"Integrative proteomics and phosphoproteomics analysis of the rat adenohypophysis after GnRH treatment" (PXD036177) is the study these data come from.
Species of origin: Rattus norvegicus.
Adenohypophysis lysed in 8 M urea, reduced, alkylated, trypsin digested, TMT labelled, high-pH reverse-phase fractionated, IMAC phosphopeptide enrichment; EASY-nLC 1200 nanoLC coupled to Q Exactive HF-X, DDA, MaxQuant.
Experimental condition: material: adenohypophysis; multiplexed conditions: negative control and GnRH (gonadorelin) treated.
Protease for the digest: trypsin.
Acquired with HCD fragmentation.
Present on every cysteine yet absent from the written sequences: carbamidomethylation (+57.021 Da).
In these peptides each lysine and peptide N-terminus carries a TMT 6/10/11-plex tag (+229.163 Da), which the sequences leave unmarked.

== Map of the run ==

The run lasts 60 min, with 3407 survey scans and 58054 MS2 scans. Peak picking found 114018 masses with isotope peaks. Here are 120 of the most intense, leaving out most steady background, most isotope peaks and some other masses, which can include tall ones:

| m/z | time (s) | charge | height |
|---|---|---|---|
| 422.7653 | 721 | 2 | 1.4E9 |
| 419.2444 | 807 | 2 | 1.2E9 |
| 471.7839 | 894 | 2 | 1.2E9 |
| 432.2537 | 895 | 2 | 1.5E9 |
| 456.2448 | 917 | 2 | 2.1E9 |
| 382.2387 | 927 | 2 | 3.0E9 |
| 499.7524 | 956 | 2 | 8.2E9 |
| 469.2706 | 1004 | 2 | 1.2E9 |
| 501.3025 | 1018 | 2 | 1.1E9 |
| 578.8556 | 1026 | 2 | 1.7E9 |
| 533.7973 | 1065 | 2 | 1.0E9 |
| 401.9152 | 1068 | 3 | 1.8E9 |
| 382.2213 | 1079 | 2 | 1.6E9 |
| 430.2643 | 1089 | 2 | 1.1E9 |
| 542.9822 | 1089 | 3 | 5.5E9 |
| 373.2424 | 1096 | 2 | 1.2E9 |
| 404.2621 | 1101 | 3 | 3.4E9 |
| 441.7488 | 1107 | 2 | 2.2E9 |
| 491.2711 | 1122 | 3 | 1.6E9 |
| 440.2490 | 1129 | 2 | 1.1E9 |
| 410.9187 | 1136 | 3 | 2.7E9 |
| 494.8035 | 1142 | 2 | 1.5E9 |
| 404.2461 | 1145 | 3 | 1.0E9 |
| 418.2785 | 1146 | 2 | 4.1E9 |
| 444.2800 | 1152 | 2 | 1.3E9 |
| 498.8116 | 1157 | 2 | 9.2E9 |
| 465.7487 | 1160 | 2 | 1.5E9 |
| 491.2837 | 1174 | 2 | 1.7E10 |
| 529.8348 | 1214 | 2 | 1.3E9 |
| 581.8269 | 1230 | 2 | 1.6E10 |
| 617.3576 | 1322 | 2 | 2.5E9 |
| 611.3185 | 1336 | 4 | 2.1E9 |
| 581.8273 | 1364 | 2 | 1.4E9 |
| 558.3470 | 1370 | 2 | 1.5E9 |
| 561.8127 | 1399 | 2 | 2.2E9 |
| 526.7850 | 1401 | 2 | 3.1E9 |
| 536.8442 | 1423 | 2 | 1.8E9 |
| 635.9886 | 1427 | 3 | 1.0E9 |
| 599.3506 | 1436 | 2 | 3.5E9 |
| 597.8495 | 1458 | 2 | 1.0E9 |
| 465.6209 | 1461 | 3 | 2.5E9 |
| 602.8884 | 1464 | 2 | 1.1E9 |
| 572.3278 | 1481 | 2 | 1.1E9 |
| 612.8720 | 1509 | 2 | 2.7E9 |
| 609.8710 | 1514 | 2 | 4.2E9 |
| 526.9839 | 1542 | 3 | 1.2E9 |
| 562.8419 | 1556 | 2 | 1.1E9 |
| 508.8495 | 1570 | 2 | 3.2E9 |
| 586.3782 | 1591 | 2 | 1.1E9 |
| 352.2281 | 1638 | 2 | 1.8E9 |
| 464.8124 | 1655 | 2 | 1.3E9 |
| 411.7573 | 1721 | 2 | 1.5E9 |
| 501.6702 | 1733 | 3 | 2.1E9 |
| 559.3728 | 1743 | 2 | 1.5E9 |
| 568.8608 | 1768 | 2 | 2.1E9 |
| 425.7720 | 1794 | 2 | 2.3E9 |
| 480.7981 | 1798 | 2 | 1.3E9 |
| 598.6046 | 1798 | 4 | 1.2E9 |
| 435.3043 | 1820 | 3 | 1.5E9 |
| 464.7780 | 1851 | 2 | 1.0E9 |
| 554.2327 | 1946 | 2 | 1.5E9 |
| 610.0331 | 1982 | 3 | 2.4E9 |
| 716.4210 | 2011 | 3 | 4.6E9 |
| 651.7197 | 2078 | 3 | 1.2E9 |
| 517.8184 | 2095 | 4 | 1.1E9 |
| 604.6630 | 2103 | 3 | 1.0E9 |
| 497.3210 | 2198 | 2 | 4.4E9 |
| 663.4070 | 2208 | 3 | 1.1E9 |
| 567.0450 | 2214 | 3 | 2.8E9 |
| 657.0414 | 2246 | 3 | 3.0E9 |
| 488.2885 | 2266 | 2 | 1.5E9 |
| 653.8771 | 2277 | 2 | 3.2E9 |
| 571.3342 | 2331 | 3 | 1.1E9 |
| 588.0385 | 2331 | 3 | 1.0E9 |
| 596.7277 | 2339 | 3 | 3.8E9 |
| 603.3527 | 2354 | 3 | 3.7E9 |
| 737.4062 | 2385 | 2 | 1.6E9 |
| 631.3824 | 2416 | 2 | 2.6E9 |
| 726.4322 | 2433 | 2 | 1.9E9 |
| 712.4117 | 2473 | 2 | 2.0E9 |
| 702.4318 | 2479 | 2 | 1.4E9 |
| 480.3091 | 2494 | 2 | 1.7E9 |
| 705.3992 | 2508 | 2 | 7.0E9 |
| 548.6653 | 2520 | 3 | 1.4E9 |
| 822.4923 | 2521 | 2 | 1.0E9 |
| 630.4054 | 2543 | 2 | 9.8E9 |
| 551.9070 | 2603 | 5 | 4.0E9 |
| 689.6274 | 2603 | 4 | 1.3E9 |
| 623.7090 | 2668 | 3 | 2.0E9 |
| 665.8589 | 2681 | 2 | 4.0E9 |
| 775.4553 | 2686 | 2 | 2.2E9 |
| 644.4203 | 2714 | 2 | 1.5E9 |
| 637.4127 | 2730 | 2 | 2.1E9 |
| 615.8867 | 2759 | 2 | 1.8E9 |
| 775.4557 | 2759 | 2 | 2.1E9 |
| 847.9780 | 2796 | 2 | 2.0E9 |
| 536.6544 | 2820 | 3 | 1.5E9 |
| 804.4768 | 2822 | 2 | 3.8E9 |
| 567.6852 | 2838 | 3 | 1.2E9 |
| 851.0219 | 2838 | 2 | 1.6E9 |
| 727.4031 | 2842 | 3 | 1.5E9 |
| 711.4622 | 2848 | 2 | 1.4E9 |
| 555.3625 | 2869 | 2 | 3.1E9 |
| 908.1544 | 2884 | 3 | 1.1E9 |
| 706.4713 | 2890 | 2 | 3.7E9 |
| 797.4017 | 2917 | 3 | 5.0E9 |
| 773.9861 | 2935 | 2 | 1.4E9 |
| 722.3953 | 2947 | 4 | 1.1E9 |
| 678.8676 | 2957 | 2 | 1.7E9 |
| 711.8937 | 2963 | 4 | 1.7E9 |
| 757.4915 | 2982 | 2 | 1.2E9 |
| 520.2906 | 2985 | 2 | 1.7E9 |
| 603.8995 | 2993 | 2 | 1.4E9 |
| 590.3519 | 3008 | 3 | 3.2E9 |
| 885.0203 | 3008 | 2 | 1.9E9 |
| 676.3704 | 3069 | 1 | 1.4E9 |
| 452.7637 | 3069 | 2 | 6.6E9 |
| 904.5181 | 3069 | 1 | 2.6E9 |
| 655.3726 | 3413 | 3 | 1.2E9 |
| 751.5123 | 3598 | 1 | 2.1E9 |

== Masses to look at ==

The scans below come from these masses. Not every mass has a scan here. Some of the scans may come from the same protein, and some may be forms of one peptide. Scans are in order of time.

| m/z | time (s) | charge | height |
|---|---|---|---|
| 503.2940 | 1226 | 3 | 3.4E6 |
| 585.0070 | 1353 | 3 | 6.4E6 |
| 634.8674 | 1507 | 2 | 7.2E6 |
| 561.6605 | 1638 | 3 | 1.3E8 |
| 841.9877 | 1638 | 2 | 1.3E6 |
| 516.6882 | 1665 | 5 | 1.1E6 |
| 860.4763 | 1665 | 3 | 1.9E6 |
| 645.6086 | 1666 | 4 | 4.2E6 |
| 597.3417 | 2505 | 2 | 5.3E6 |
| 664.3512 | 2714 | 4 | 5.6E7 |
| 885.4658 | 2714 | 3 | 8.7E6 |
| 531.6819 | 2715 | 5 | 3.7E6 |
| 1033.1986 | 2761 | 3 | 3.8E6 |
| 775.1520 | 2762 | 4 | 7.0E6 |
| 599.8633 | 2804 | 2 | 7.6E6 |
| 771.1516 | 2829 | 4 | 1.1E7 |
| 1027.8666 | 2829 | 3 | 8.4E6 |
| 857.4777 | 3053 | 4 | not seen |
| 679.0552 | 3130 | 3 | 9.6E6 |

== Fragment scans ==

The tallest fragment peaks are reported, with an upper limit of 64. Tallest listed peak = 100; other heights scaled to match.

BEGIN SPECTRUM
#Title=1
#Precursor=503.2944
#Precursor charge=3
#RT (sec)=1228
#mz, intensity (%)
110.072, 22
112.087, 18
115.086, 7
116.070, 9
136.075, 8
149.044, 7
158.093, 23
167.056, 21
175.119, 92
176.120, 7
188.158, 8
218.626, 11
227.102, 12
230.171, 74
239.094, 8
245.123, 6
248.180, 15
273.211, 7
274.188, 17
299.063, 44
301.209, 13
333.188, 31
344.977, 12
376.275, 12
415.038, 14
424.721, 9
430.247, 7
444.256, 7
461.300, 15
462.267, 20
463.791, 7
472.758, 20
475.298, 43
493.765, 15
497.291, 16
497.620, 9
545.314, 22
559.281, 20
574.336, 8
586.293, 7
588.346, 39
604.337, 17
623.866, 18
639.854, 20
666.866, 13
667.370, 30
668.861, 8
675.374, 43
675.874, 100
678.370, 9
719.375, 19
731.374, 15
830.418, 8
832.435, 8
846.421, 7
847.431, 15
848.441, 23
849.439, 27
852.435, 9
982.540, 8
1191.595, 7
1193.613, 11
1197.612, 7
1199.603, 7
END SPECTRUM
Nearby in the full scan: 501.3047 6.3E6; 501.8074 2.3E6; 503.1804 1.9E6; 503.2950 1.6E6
ID: AGFSKPEASR 0.95
Protein: NADH:ubiquinone oxidoreductase subunit V3 (Ndufv3, G3V644)
Labelled peaks: 175.119 is y1 | 333.188 is y3 | 559.281 is y5 | 604.337 is y9^2+ | 301.209 is b1 | 475.298 is b5^2+ | 588.346 is b7^2+ | 623.866 is b8^2+ | 158.093 is y1-NH3 | 245.123 is y2-NH3 | 273.211 is a1 | 497.291 is p-H2O^3+ | 497.620 is p-NH3^3+ | 112.087 is imm R-NH3 | 230.171 is whole tag | 176.120 is y1 iso1

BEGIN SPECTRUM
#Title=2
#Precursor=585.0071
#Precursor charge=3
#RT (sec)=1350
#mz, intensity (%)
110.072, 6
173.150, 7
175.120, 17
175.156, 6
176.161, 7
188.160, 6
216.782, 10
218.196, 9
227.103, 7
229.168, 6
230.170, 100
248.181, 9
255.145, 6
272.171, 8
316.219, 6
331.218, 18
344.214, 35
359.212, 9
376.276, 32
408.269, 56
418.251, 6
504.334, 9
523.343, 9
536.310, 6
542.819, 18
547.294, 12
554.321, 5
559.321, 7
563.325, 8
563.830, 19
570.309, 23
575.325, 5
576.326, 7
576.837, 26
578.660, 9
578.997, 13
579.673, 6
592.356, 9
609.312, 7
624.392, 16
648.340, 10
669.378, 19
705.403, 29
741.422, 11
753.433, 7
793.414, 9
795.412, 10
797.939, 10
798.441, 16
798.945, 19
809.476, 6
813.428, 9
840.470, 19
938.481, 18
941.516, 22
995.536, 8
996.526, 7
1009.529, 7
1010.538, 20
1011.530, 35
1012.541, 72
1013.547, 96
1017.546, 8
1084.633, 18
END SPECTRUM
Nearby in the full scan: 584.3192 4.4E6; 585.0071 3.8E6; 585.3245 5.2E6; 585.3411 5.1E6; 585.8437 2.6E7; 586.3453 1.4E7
ID: NPEVPGDSVKPR 0.99
Protein: Peroxisomal ATPase PEX1 (Pex1, D3ZZB2)
Labelled peaks: 175.120 is y1 | 272.171 is y2 | 408.269 is y5^2+ | 1084.633 is y8 | 542.819 is y8^2+ | 592.356 is y9^2+ | 705.403 is y11^2+ | 344.214 is b1 | 570.309 is b3 | 669.378 is b4 | 938.481 is b7 | 741.422 is b10^2+ | 255.145 is y2-NH3 | 316.219 is a1 | 578.997 is p-H2O^3+ | 230.170 is whole tag

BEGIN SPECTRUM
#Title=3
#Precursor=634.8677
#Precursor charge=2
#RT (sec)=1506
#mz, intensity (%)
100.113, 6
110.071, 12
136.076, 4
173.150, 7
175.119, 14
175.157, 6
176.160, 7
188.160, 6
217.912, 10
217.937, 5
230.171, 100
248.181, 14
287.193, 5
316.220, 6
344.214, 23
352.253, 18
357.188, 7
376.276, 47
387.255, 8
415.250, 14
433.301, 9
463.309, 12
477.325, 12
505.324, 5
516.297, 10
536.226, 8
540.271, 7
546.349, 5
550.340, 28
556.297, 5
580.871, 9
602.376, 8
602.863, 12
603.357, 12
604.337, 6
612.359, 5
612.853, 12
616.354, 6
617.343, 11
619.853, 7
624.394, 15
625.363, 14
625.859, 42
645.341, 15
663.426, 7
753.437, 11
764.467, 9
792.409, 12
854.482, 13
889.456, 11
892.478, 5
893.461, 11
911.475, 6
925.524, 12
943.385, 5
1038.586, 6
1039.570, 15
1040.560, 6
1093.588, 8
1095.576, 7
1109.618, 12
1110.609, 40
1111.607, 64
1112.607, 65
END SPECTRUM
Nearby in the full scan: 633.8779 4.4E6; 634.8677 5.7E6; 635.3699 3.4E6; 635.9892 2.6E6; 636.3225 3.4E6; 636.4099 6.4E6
ID: NATEFTK 0.99
Protein: Peroxisomal ATPase PEX1 (Pex1, D3ZZB2)
Labelled peaks: 376.276 is y1 | 477.325 is y2 | 624.394 is y3 | 753.437 is y4 | 854.482 is y5 | 925.524 is y6 | 344.214 is b1 | 415.250 is b2 | 516.297 is b3 | 645.341 is b4 | 792.409 is b5 | 893.461 is b6 | 316.220 is a1 | 387.255 is a2 | 617.343 is a4 | 625.859 is p-H2O^2+ | 230.171 is whole tag

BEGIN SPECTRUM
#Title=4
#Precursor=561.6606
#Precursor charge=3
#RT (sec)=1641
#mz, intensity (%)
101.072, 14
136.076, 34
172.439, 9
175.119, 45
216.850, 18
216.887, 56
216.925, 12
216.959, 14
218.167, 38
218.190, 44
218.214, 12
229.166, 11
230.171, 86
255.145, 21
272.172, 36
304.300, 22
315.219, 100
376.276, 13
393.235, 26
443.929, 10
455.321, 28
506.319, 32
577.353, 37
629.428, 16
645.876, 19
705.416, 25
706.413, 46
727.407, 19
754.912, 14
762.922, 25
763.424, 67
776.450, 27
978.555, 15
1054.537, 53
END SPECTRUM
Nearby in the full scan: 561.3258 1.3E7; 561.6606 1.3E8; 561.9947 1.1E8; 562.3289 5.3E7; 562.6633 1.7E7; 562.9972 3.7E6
ID: YIAQAYDKPR 0.99
Protein: Heat shock protein 75 kDa, mitochondrial (Trap1, Q5XHZ0)
Labelled peaks: 175.119 is y1 | 272.172 is y2 | 629.428 is y3 | 315.219 is y3^2+ | 978.555 is y6 | 645.876 is y9^2+ | 393.235 is b1 | 506.319 is b2 | 577.353 is b3 | 705.416 is b4 | 776.450 is b5 | 1054.537 is b7 | 706.413 is b8^2+ | 255.145 is y2-NH3 | 455.321 is internal KP | 101.072 is imm Q | 136.076 is imm Y | 230.171 is whole tag

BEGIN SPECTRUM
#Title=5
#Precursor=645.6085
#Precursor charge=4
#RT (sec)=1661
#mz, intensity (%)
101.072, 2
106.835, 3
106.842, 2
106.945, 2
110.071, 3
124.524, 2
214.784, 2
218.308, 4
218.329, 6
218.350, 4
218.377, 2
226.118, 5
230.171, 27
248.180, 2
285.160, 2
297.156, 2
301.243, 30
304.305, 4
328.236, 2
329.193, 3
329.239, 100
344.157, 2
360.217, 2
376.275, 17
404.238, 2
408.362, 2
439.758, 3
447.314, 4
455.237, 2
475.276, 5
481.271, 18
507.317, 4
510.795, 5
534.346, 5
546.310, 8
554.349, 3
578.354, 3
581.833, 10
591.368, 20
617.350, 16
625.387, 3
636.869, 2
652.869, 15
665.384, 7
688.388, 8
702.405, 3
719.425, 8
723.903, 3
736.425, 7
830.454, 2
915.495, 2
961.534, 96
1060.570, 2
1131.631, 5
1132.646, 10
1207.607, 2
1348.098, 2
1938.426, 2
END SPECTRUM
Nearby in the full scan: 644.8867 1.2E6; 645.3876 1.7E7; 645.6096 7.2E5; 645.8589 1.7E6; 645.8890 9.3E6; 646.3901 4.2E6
ID: LAQQHAAAAAAAAAATNQQGSAK 0.99
Protein: a variant or close relative of TBL1X/Y related 1 (Tbl1x, A0A0G2JY80)
Labelled peaks: 376.275 is y1 | 447.314 is y2 | 534.346 is y3 | 591.368 is y4 | 719.425 is y5 | 360.217 is y5^2+ | 961.534 is y7 | 481.271 is y7^2+ | 404.238 is b5^2+ | 439.758 is b6^2+ | 475.276 is b7^2+ | 510.795 is b8^2+ | 546.310 is b9^2+ | 581.833 is b10^2+ | 617.350 is b11^2+ | 652.869 is b12^2+ | 688.388 is b13^2+ | 723.903 is b14^2+ | 702.405 is y5-NH3 | 830.454 is y6-NH3 | 344.157 is internal TNQ | 101.072 is imm Q | 110.071 is imm H | 230.171 is whole tag

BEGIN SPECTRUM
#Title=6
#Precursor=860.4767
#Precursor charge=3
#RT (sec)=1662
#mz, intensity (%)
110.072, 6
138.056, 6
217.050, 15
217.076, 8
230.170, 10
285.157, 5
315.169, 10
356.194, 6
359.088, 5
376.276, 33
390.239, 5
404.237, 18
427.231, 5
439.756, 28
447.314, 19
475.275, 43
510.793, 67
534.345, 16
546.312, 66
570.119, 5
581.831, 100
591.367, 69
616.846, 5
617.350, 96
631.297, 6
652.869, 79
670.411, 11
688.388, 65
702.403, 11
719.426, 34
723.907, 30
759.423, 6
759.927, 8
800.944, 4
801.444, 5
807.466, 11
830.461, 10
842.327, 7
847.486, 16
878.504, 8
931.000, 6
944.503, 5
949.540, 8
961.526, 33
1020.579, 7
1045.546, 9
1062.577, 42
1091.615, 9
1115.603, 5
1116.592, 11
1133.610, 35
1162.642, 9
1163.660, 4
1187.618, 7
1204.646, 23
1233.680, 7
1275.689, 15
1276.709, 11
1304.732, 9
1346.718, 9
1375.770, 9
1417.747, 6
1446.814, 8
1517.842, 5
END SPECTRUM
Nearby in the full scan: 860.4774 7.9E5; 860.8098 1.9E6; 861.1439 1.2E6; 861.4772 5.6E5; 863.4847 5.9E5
Same neutral mass as scan 5, at another charge and at about the same time. Shared peaks include scan 5's b13^2+, b14^2+, y1, y2, y3, y4, y5 and y7.
ID: LAQQHAAAAAAAAAATNQQGSAK 0.99
Protein: a variant or close relative of TBL1X/Y related 1 (Tbl1x, A0A0G2JY80)
Labelled peaks: 376.276 is y1 | 447.314 is y2 | 534.345 is y3 | 591.367 is y4 | 719.426 is y5 | 847.486 is y6 | 961.526 is y7 | 1062.577 is y8 | 1133.610 is y9 | 1204.646 is y10 | 1275.689 is y11 | 1346.718 is y12 | 1417.747 is y13 | 670.411 is b4 | 807.466 is b5 | 404.237 is b5^2+ | 878.504 is b6 | 439.756 is b6^2+ | 949.540 is b7 | 475.275 is b7^2+ | 1020.579 is b8 | 510.793 is b8^2+ | 1091.615 is b9 | 546.312 is b9^2+ | 1162.642 is b10 | 581.831 is b10^2+ | 1233.680 is b11 | 617.350 is b11^2+ | 1304.732 is b12 | 652.869 is b12^2+ | 1375.770 is b13 | 688.388 is b13^2+ | 1446.814 is b14 | 723.907 is b14^2+ | 1517.842 is b15 | 759.423 is b15^2+ | 931.000 is b18^2+ | 702.403 is y5-NH3 | 830.461 is y6-NH3 | 944.503 is y7-NH3 | 1045.546 is y8-NH3 | 1115.603 is y9-H2O | 1116.592 is y9-NH3 | 1187.618 is y10-NH3 | 800.944 is b16-H2O^2+ | 285.157 is internal AAAA | 315.169 is internal AAAT | 110.072 is imm H | 230.170 is whole tag | 759.927 is b15^2+ iso1 | 801.444 is b16-H2O^2+ iso1

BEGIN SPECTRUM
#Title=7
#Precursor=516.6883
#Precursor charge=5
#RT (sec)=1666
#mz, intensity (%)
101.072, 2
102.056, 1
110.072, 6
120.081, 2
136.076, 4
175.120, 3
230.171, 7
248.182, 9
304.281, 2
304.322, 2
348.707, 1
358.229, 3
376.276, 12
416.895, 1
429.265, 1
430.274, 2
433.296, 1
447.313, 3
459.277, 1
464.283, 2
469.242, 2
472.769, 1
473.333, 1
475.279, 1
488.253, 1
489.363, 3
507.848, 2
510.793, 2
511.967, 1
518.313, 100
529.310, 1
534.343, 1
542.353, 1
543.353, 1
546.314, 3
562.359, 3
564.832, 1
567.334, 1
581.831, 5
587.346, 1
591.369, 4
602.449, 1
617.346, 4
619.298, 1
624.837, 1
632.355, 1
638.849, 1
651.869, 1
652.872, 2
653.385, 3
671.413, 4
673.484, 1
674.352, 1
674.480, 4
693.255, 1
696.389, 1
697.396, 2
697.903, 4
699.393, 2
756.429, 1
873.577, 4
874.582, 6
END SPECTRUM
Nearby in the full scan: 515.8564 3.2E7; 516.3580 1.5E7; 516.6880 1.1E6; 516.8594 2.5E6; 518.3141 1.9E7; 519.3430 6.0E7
Same neutral mass as scan 5, at another charge and at about the same time. The peaks in common include that scan's b9^2+, b10^2+, b11^2+, b12^2+, y1, y2, y3 and y4.
ID: LAQQHAAAAAAAAAATNQQGSAK 0.99
Protein: a variant or close relative of TBL1X/Y related 1 (Tbl1x, A0A0G2JY80)
Labelled peaks: 376.276 is y1 | 447.313 is y2 | 534.343 is y3 | 591.369 is y4 | 542.353 is b3 | 475.279 is b7^2+ | 510.793 is b8^2+ | 546.314 is b9^2+ | 581.831 is b10^2+ | 617.346 is b11^2+ | 652.872 is b12^2+ | 653.385 is b4-NH3 | 101.072 is imm Q | 110.072 is imm H | 230.171 is whole tag

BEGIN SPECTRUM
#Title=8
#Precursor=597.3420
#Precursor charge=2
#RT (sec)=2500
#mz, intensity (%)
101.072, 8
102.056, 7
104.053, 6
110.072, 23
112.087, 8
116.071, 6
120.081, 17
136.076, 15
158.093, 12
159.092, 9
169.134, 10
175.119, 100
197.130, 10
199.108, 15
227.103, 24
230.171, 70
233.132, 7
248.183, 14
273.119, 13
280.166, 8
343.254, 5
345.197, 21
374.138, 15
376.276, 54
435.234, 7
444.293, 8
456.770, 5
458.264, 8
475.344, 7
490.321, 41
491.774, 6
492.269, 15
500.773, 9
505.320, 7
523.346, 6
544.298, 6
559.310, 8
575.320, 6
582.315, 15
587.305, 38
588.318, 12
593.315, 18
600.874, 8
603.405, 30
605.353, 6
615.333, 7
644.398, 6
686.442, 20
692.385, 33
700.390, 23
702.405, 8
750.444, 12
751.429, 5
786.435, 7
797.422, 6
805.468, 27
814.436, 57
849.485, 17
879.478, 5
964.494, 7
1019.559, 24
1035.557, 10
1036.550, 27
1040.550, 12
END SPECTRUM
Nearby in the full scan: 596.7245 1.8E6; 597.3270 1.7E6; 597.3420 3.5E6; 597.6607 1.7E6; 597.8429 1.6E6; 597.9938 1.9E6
ID: DFTVLVDR 0.99
Protein: Peroxisomal ATPase PEX1 (Pex1, D3ZZB2)
Labelled peaks: 175.119 is y1 | 702.405 is y6 | 849.485 is y7 | 345.197 is b1 | 492.269 is b2 | 593.315 is b3 | 692.385 is b4 | 805.468 is b5 | 1019.559 is b7 | 158.093 is y1-NH3 | 273.119 is y2-NH3 | 112.087 is imm R-NH3 | 120.081 is imm F | 230.171 is whole tag

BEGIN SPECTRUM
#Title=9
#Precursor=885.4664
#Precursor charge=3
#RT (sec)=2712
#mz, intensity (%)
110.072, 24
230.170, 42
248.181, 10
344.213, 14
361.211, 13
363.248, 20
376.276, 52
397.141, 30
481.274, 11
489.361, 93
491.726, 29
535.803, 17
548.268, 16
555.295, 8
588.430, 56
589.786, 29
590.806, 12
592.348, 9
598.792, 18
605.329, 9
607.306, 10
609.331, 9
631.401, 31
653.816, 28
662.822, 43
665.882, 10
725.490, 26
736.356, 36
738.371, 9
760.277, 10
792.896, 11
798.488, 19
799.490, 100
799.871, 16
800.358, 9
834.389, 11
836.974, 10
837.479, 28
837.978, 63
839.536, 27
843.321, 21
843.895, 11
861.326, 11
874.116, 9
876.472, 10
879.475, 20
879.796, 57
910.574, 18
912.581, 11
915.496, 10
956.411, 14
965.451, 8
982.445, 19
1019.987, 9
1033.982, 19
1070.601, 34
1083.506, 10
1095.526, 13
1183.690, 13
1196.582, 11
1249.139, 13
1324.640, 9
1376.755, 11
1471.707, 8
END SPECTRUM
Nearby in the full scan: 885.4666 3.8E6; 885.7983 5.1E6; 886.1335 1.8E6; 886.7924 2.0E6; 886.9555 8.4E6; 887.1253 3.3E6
ID: NHQEEDLTQFLCANHVLK 0.99
Protein: Protein canopy homolog 3 (Cnpy3, G3V828)
Labelled peaks: 376.276 is y1 | 489.361 is y2 | 588.430 is y3 | 725.490 is y4 | 363.248 is y4^2+ | 839.536 is y5 | 910.574 is y6 | 1070.601 is y7 | 535.803 is y7^2+ | 1183.690 is y8 | 592.348 is y8^2+ | 665.882 is y9^2+ | 836.974 is y12^2+ | 344.213 is b1 | 481.274 is b2 | 609.331 is b3 | 738.371 is b4 | 982.445 is b6 | 491.726 is b6^2+ | 1095.526 is b7 | 548.268 is b7^2+ | 1196.582 is b8 | 598.792 is b8^2+ | 1324.640 is b9 | 662.822 is b9^2+ | 1471.707 is b10 | 736.356 is b10^2+ | 792.896 is b11^2+ | 965.451 is b14^2+ | 1033.982 is b15^2+ | 589.786 is b8-H2O^2+ | 653.816 is b9-H2O^2+ | 879.796 is p-NH3^3+ | 110.072 is imm H | 230.170 is whole tag

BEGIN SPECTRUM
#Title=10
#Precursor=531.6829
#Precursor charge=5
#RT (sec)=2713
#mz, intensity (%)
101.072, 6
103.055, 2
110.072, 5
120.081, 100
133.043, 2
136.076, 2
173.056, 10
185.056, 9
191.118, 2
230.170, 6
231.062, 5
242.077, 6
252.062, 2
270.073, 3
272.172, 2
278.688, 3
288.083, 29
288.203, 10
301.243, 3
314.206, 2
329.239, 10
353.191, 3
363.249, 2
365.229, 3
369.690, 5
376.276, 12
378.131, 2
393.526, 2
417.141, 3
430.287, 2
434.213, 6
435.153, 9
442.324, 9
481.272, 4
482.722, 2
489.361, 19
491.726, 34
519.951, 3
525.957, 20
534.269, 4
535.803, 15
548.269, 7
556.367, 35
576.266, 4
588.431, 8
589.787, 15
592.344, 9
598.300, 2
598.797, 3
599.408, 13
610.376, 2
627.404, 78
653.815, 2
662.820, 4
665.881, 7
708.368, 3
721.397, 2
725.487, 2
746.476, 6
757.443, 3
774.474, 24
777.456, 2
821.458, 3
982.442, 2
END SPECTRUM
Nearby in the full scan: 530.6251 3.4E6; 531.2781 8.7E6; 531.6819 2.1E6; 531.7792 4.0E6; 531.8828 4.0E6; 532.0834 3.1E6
The same neutral mass as scan 9, at another charge and at about the same time. Shared peaks include scan 9's y1, y2, y3, y4, y4^2+, y7^2+, y8^2+ and y9^2+.
ID: NHQEEDLTQFLCANHVLK 0.99
Protein: Protein canopy homolog 3 (Cnpy3, G3V828)
Labelled peaks: 376.276 is y1 | 489.361 is y2 | 588.431 is y3 | 725.487 is y4 | 363.249 is y4^2+ | 535.803 is y7^2+ | 592.344 is y8^2+ | 665.881 is y9^2+ | 481.272 is b2 | 369.690 is b4^2+ | 434.213 is b5^2+ | 982.442 is b6 | 491.726 is b6^2+ | 548.269 is b7^2+ | 598.797 is b8^2+ | 662.820 is b9^2+ | 721.397 is y10-NH3^2+ | 482.722 is b6-H2O^2+ | 589.787 is b8-H2O^2+ | 653.815 is b9-H2O^2+ | 101.072 is imm Q | 110.072 is imm H | 120.081 is imm F | 133.043 is imm C(cam) | 230.170 is whole tag

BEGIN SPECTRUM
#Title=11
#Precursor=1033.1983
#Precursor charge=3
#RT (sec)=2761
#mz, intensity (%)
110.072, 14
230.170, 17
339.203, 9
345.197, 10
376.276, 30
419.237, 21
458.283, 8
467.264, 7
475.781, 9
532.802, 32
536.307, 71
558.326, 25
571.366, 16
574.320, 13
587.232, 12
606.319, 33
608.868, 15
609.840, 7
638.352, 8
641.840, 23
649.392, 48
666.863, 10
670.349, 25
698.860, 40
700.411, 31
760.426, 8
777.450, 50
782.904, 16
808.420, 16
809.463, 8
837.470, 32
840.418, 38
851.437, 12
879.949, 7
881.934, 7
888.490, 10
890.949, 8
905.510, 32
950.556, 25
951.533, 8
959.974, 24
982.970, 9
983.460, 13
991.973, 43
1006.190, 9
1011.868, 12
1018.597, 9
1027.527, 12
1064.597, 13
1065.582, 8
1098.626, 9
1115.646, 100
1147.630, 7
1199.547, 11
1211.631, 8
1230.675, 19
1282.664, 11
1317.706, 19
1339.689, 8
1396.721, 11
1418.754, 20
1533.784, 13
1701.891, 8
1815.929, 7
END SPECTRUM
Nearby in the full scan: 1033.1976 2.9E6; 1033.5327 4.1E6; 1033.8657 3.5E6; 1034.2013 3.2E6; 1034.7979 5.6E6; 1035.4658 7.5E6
ID: DIIEHLNM(+15.99)AGGPADTSDPLQQICK 0.99
Protein: Nuclear pore glycoprotein p62 (Nup62, P17955)
Labelled peaks: 376.276 is y1 | 536.307 is y2 | 649.392 is y3 | 777.450 is y4 | 905.510 is y5 | 1018.597 is y6 | 1115.646 is y7 | 558.326 is y7^2+ | 1230.675 is y8 | 1317.706 is y9 | 1418.754 is y10 | 1533.784 is y11 | 851.437 is y13^2+ | 879.949 is y14^2+ | 1815.929 is y15 | 345.197 is b1 | 458.283 is b2 | 571.366 is b3 | 700.411 is b4 | 837.470 is b5 | 419.237 is b5^2+ | 950.556 is b6 | 475.781 is b6^2+ | 1064.597 is b7 | 532.802 is b7^2+ | 1211.631 is b8 | 606.319 is b8^2+ | 1282.664 is b9 | 641.840 is b9^2+ | 1339.689 is b10 | 670.349 is b10^2+ | 1396.721 is b11 | 698.860 is b11^2+ | 782.904 is b13^2+ | 840.418 is b14^2+ | 890.949 is b15^2+ | 991.973 is b17^2+ | 760.426 is y4-NH3 | 888.490 is y5-NH3 | 1098.626 is y7-NH3 | 1147.630 is b8-CH4SO | 881.934 is b15-H2O^2+ | 982.970 is b17-H2O^2+ | 983.460 is b17-NH3^2+ | 1011.868 is p-CH4SO^3+ | 1027.527 is p-NH3^3+ | 339.203 is internal PLQ | 467.264 is internal PLQQ | 587.232 is internal PADTSD | 110.072 is imm H | 230.170 is whole tag

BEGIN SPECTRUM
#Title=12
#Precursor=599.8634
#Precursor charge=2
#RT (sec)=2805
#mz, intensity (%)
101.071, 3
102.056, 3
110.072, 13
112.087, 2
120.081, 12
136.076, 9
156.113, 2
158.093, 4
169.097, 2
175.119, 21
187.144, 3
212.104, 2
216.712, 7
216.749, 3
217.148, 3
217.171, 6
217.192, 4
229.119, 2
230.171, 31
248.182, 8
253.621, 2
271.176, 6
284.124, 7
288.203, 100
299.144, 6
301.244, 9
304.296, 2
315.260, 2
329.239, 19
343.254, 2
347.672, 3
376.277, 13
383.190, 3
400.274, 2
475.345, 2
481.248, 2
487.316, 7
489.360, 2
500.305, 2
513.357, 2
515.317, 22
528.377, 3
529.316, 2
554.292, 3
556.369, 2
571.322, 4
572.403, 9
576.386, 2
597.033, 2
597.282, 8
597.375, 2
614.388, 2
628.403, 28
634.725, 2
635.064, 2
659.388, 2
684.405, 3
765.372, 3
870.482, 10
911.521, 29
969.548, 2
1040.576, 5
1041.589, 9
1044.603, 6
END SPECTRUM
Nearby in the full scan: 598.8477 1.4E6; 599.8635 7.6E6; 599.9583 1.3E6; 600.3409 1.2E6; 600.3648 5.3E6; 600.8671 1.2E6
ID: VWIPADLR 0.98
Protein: Peroxisomal ATPase PEX1 (Pex1, D3ZZB2)
Labelled peaks: 175.119 is y1 | 288.203 is y2 | 571.322 is y5 | 684.405 is y6 | 870.482 is y7 | 329.239 is b1 | 515.317 is b2 | 628.403 is b3 | 911.521 is b6 | 158.093 is y1-NH3 | 271.176 is y2-NH3 | 554.292 is y5-NH3 | 301.244 is a1 | 169.097 is internal PA | 229.119 is internal DL | 284.124 is internal PAD | 112.087 is imm R-NH3 | 230.171 is whole tag

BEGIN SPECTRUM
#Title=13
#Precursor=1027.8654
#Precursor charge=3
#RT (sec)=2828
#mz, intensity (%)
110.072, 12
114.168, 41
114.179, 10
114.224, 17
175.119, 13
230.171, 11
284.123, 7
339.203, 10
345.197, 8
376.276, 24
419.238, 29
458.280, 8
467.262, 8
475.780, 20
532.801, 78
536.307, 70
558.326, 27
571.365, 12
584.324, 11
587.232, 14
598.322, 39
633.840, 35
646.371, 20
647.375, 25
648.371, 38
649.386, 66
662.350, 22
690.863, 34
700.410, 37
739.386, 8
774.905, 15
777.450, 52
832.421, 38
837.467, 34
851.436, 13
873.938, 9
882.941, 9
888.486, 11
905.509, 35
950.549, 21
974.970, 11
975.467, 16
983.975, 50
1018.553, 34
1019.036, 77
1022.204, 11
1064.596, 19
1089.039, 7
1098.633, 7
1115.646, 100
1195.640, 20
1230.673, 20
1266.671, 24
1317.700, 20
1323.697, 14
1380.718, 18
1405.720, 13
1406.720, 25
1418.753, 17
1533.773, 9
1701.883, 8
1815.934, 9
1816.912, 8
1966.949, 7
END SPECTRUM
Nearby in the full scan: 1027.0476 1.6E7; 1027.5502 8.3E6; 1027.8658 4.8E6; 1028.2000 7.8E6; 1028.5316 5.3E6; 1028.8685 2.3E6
Against scan 11, the neutral mass is about 16.00 Da lighter. Recurring here: scan 11's y5, y7, y7^2+, y8, y9, y10, y11 and y13^2+. Shifted by that mass, divided by the ion's charge: that scan's b8 to 1195.640, b8^2+ to 598.322, b9 to 1266.671, b9^2+ to 633.840, b10 to 1323.697.
ID: DIIEHLNMAGGPADTSDPLQQICK 0.99
Protein: Nuclear pore glycoprotein p62 (Nup62, P17955)
Labelled peaks: 376.276 is y1 | 536.307 is y2 | 649.386 is y3 | 777.450 is y4 | 905.509 is y5 | 1115.646 is y7 | 558.326 is y7^2+ | 1230.673 is y8 | 1317.700 is y9 | 1418.753 is y10 | 1533.773 is y11 | 1701.883 is y13 | 851.436 is y13^2+ | 345.197 is b1 | 458.280 is b2 | 571.365 is b3 | 700.410 is b4 | 837.467 is b5 | 419.238 is b5^2+ | 950.549 is b6 | 475.780 is b6^2+ | 1064.596 is b7 | 532.801 is b7^2+ | 1195.640 is b8 | 598.322 is b8^2+ | 1266.671 is b9 | 633.840 is b9^2+ | 1323.697 is b10 | 662.350 is b10^2+ | 1380.718 is b11 | 690.863 is b11^2+ | 739.386 is b12^2+ | 774.905 is b13^2+ | 832.421 is b14^2+ | 882.941 is b15^2+ | 1966.949 is b17 | 983.975 is b17^2+ | 1089.039 is b19^2+ | 888.486 is y5-NH3 | 873.938 is b15-H2O^2+ | 974.970 is b17-H2O^2+ | 975.467 is b17-NH3^2+ | 284.123 is internal PAD | 339.203 is internal PLQ | 467.262 is internal PLQQ | 587.232 is internal PADTSD | 110.072 is imm H | 230.171 is whole tag

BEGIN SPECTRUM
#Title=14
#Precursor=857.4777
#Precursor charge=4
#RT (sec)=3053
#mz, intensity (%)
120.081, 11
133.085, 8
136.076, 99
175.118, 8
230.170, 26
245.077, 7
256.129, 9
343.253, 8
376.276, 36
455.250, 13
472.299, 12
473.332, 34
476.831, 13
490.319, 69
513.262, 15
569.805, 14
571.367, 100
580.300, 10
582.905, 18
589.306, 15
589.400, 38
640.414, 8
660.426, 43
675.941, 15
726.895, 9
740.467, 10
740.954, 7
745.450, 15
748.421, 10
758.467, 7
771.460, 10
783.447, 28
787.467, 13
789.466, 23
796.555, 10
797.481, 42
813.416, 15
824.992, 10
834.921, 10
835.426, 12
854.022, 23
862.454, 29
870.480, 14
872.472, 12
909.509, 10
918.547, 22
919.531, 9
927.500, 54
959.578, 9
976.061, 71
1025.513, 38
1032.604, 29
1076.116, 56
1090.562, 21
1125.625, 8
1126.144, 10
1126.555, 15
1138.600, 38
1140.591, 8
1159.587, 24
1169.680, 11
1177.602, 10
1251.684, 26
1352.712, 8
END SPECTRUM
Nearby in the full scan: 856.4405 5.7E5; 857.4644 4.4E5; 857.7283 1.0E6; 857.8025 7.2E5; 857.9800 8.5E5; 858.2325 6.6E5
ID: EIVPDSGYSVSIDEINEADLVRPLLPK 0.99
Protein: Protein SON (Son, F1MAQ7)
Labelled peaks: 376.276 is y1 | 473.332 is y2 | 796.555 is y5 | 476.831 is y6^2+ | 582.905 is y8^2+ | 640.414 is y9^2+ | 675.941 is y10^2+ | 740.467 is y11^2+ | 797.481 is y12^2+ | 854.022 is y13^2+ | 918.547 is y14^2+ | 976.061 is y15^2+ | 1032.604 is y16^2+ | 1076.116 is y17^2+ | 472.299 is b2 | 571.367 is b3 | 783.447 is b5 | 870.480 is b6 | 927.500 is b7 | 1090.562 is b8 | 1177.602 is b9 | 1159.587 is b9-H2O | 245.077 is internal DE | 136.076 is imm Y | 230.170 is whole tag

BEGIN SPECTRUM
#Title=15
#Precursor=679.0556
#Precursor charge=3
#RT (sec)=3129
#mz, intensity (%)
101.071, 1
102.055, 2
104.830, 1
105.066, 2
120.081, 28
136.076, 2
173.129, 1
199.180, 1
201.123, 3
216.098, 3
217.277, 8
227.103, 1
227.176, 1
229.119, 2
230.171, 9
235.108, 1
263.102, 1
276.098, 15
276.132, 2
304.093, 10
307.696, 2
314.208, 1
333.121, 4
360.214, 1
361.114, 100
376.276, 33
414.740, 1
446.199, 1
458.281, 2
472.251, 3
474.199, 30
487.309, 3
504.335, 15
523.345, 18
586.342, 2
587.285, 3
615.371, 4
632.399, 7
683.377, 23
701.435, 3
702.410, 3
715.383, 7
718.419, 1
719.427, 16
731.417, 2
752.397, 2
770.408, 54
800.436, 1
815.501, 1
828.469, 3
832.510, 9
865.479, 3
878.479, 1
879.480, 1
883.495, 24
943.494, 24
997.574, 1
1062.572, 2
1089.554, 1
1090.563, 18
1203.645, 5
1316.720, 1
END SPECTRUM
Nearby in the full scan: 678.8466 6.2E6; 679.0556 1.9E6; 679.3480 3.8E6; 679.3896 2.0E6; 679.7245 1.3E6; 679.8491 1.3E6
ID: LDQELDFILSQQK 0.99
Protein: Nuclear pore glycoprotein p62 (Nup62, P17955)
Labelled peaks: 376.276 is y1 | 504.335 is y2 | 632.399 is y3 | 719.427 is y4 | 360.214 is y4^2+ | 832.510 is y5 | 458.281 is b2 | 586.342 is b3 | 715.383 is b4 | 828.469 is b5 | 943.494 is b6 | 1090.563 is b7 | 1203.645 is b8 | 1316.720 is b9 | 487.309 is y2-NH3 | 615.371 is y3-NH3 | 1062.572 is a7 | 314.208 is internal ILS | 101.071 is imm Q | 102.055 is imm E | 120.081 is imm F | 230.171 is whole tag

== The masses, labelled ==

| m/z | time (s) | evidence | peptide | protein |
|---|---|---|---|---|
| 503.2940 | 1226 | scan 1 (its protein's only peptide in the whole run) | AGFSKPEASR | Ndufv3 (rests on one peptide) |
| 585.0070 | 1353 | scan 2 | NPEVPGDSVKPR | Pex1 |
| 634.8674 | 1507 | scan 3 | NATEFTK | Pex1 |
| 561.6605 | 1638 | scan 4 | YIAQAYDKPR | Trap1 |
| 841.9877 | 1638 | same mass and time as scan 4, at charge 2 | YIAQAYDKPR | Trap1 |
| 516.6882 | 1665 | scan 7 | LAQQHAAAAAAAAAATNQQGSAK | a variant or close relative of Tbl1x |
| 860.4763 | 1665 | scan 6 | LAQQHAAAAAAAAAATNQQGSAK | a variant or close relative of Tbl1x |
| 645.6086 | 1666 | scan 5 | LAQQHAAAAAAAAAATNQQGSAK | a variant or close relative of Tbl1x |
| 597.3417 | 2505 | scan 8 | DFTVLVDR | Pex1 |
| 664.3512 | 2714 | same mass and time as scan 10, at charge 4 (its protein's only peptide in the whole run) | NHQEEDLTQFLCANHVLK | Cnpy3 (rests on one peptide) |
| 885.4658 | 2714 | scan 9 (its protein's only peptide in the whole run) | NHQEEDLTQFLCANHVLK | Cnpy3 (rests on one peptide) |
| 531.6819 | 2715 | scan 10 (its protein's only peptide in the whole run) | NHQEEDLTQFLCANHVLK | Cnpy3 (rests on one peptide) |
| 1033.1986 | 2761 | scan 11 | DIIEHLNM(+15.99)AGGPADTSDPLQQICK | Nup62 |
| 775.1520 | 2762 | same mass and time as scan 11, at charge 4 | DIIEHLNM(+15.99)AGGPADTSDPLQQICK | Nup62 |
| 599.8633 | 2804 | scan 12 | VWIPADLR | Pex1 |
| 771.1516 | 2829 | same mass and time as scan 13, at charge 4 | DIIEHLNMAGGPADTSDPLQQICK | Nup62 |
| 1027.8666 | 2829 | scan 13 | DIIEHLNMAGGPADTSDPLQQICK | Nup62 |
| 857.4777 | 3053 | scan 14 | EIVPDSGYSVSIDEINEADLVRPLLPK | Son |
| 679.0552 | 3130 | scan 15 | LDQELDFILSQQK | Nup62 |

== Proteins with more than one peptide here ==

- Scans 2, 3, 8 and 12: 4 peptides of Peroxisomal ATPase PEX1 (Pex1, D3ZZB2). These scans cover residues 232-243, 395-401, 411-418 and 783-790 of its 1292 residues.
- Scans 11, 13 and 15: 2 peptides of Nuclear pore glycoprotein p62 (Nup62, P17955). These scans cover residues 392-404 and 456-479 of its 525 residues.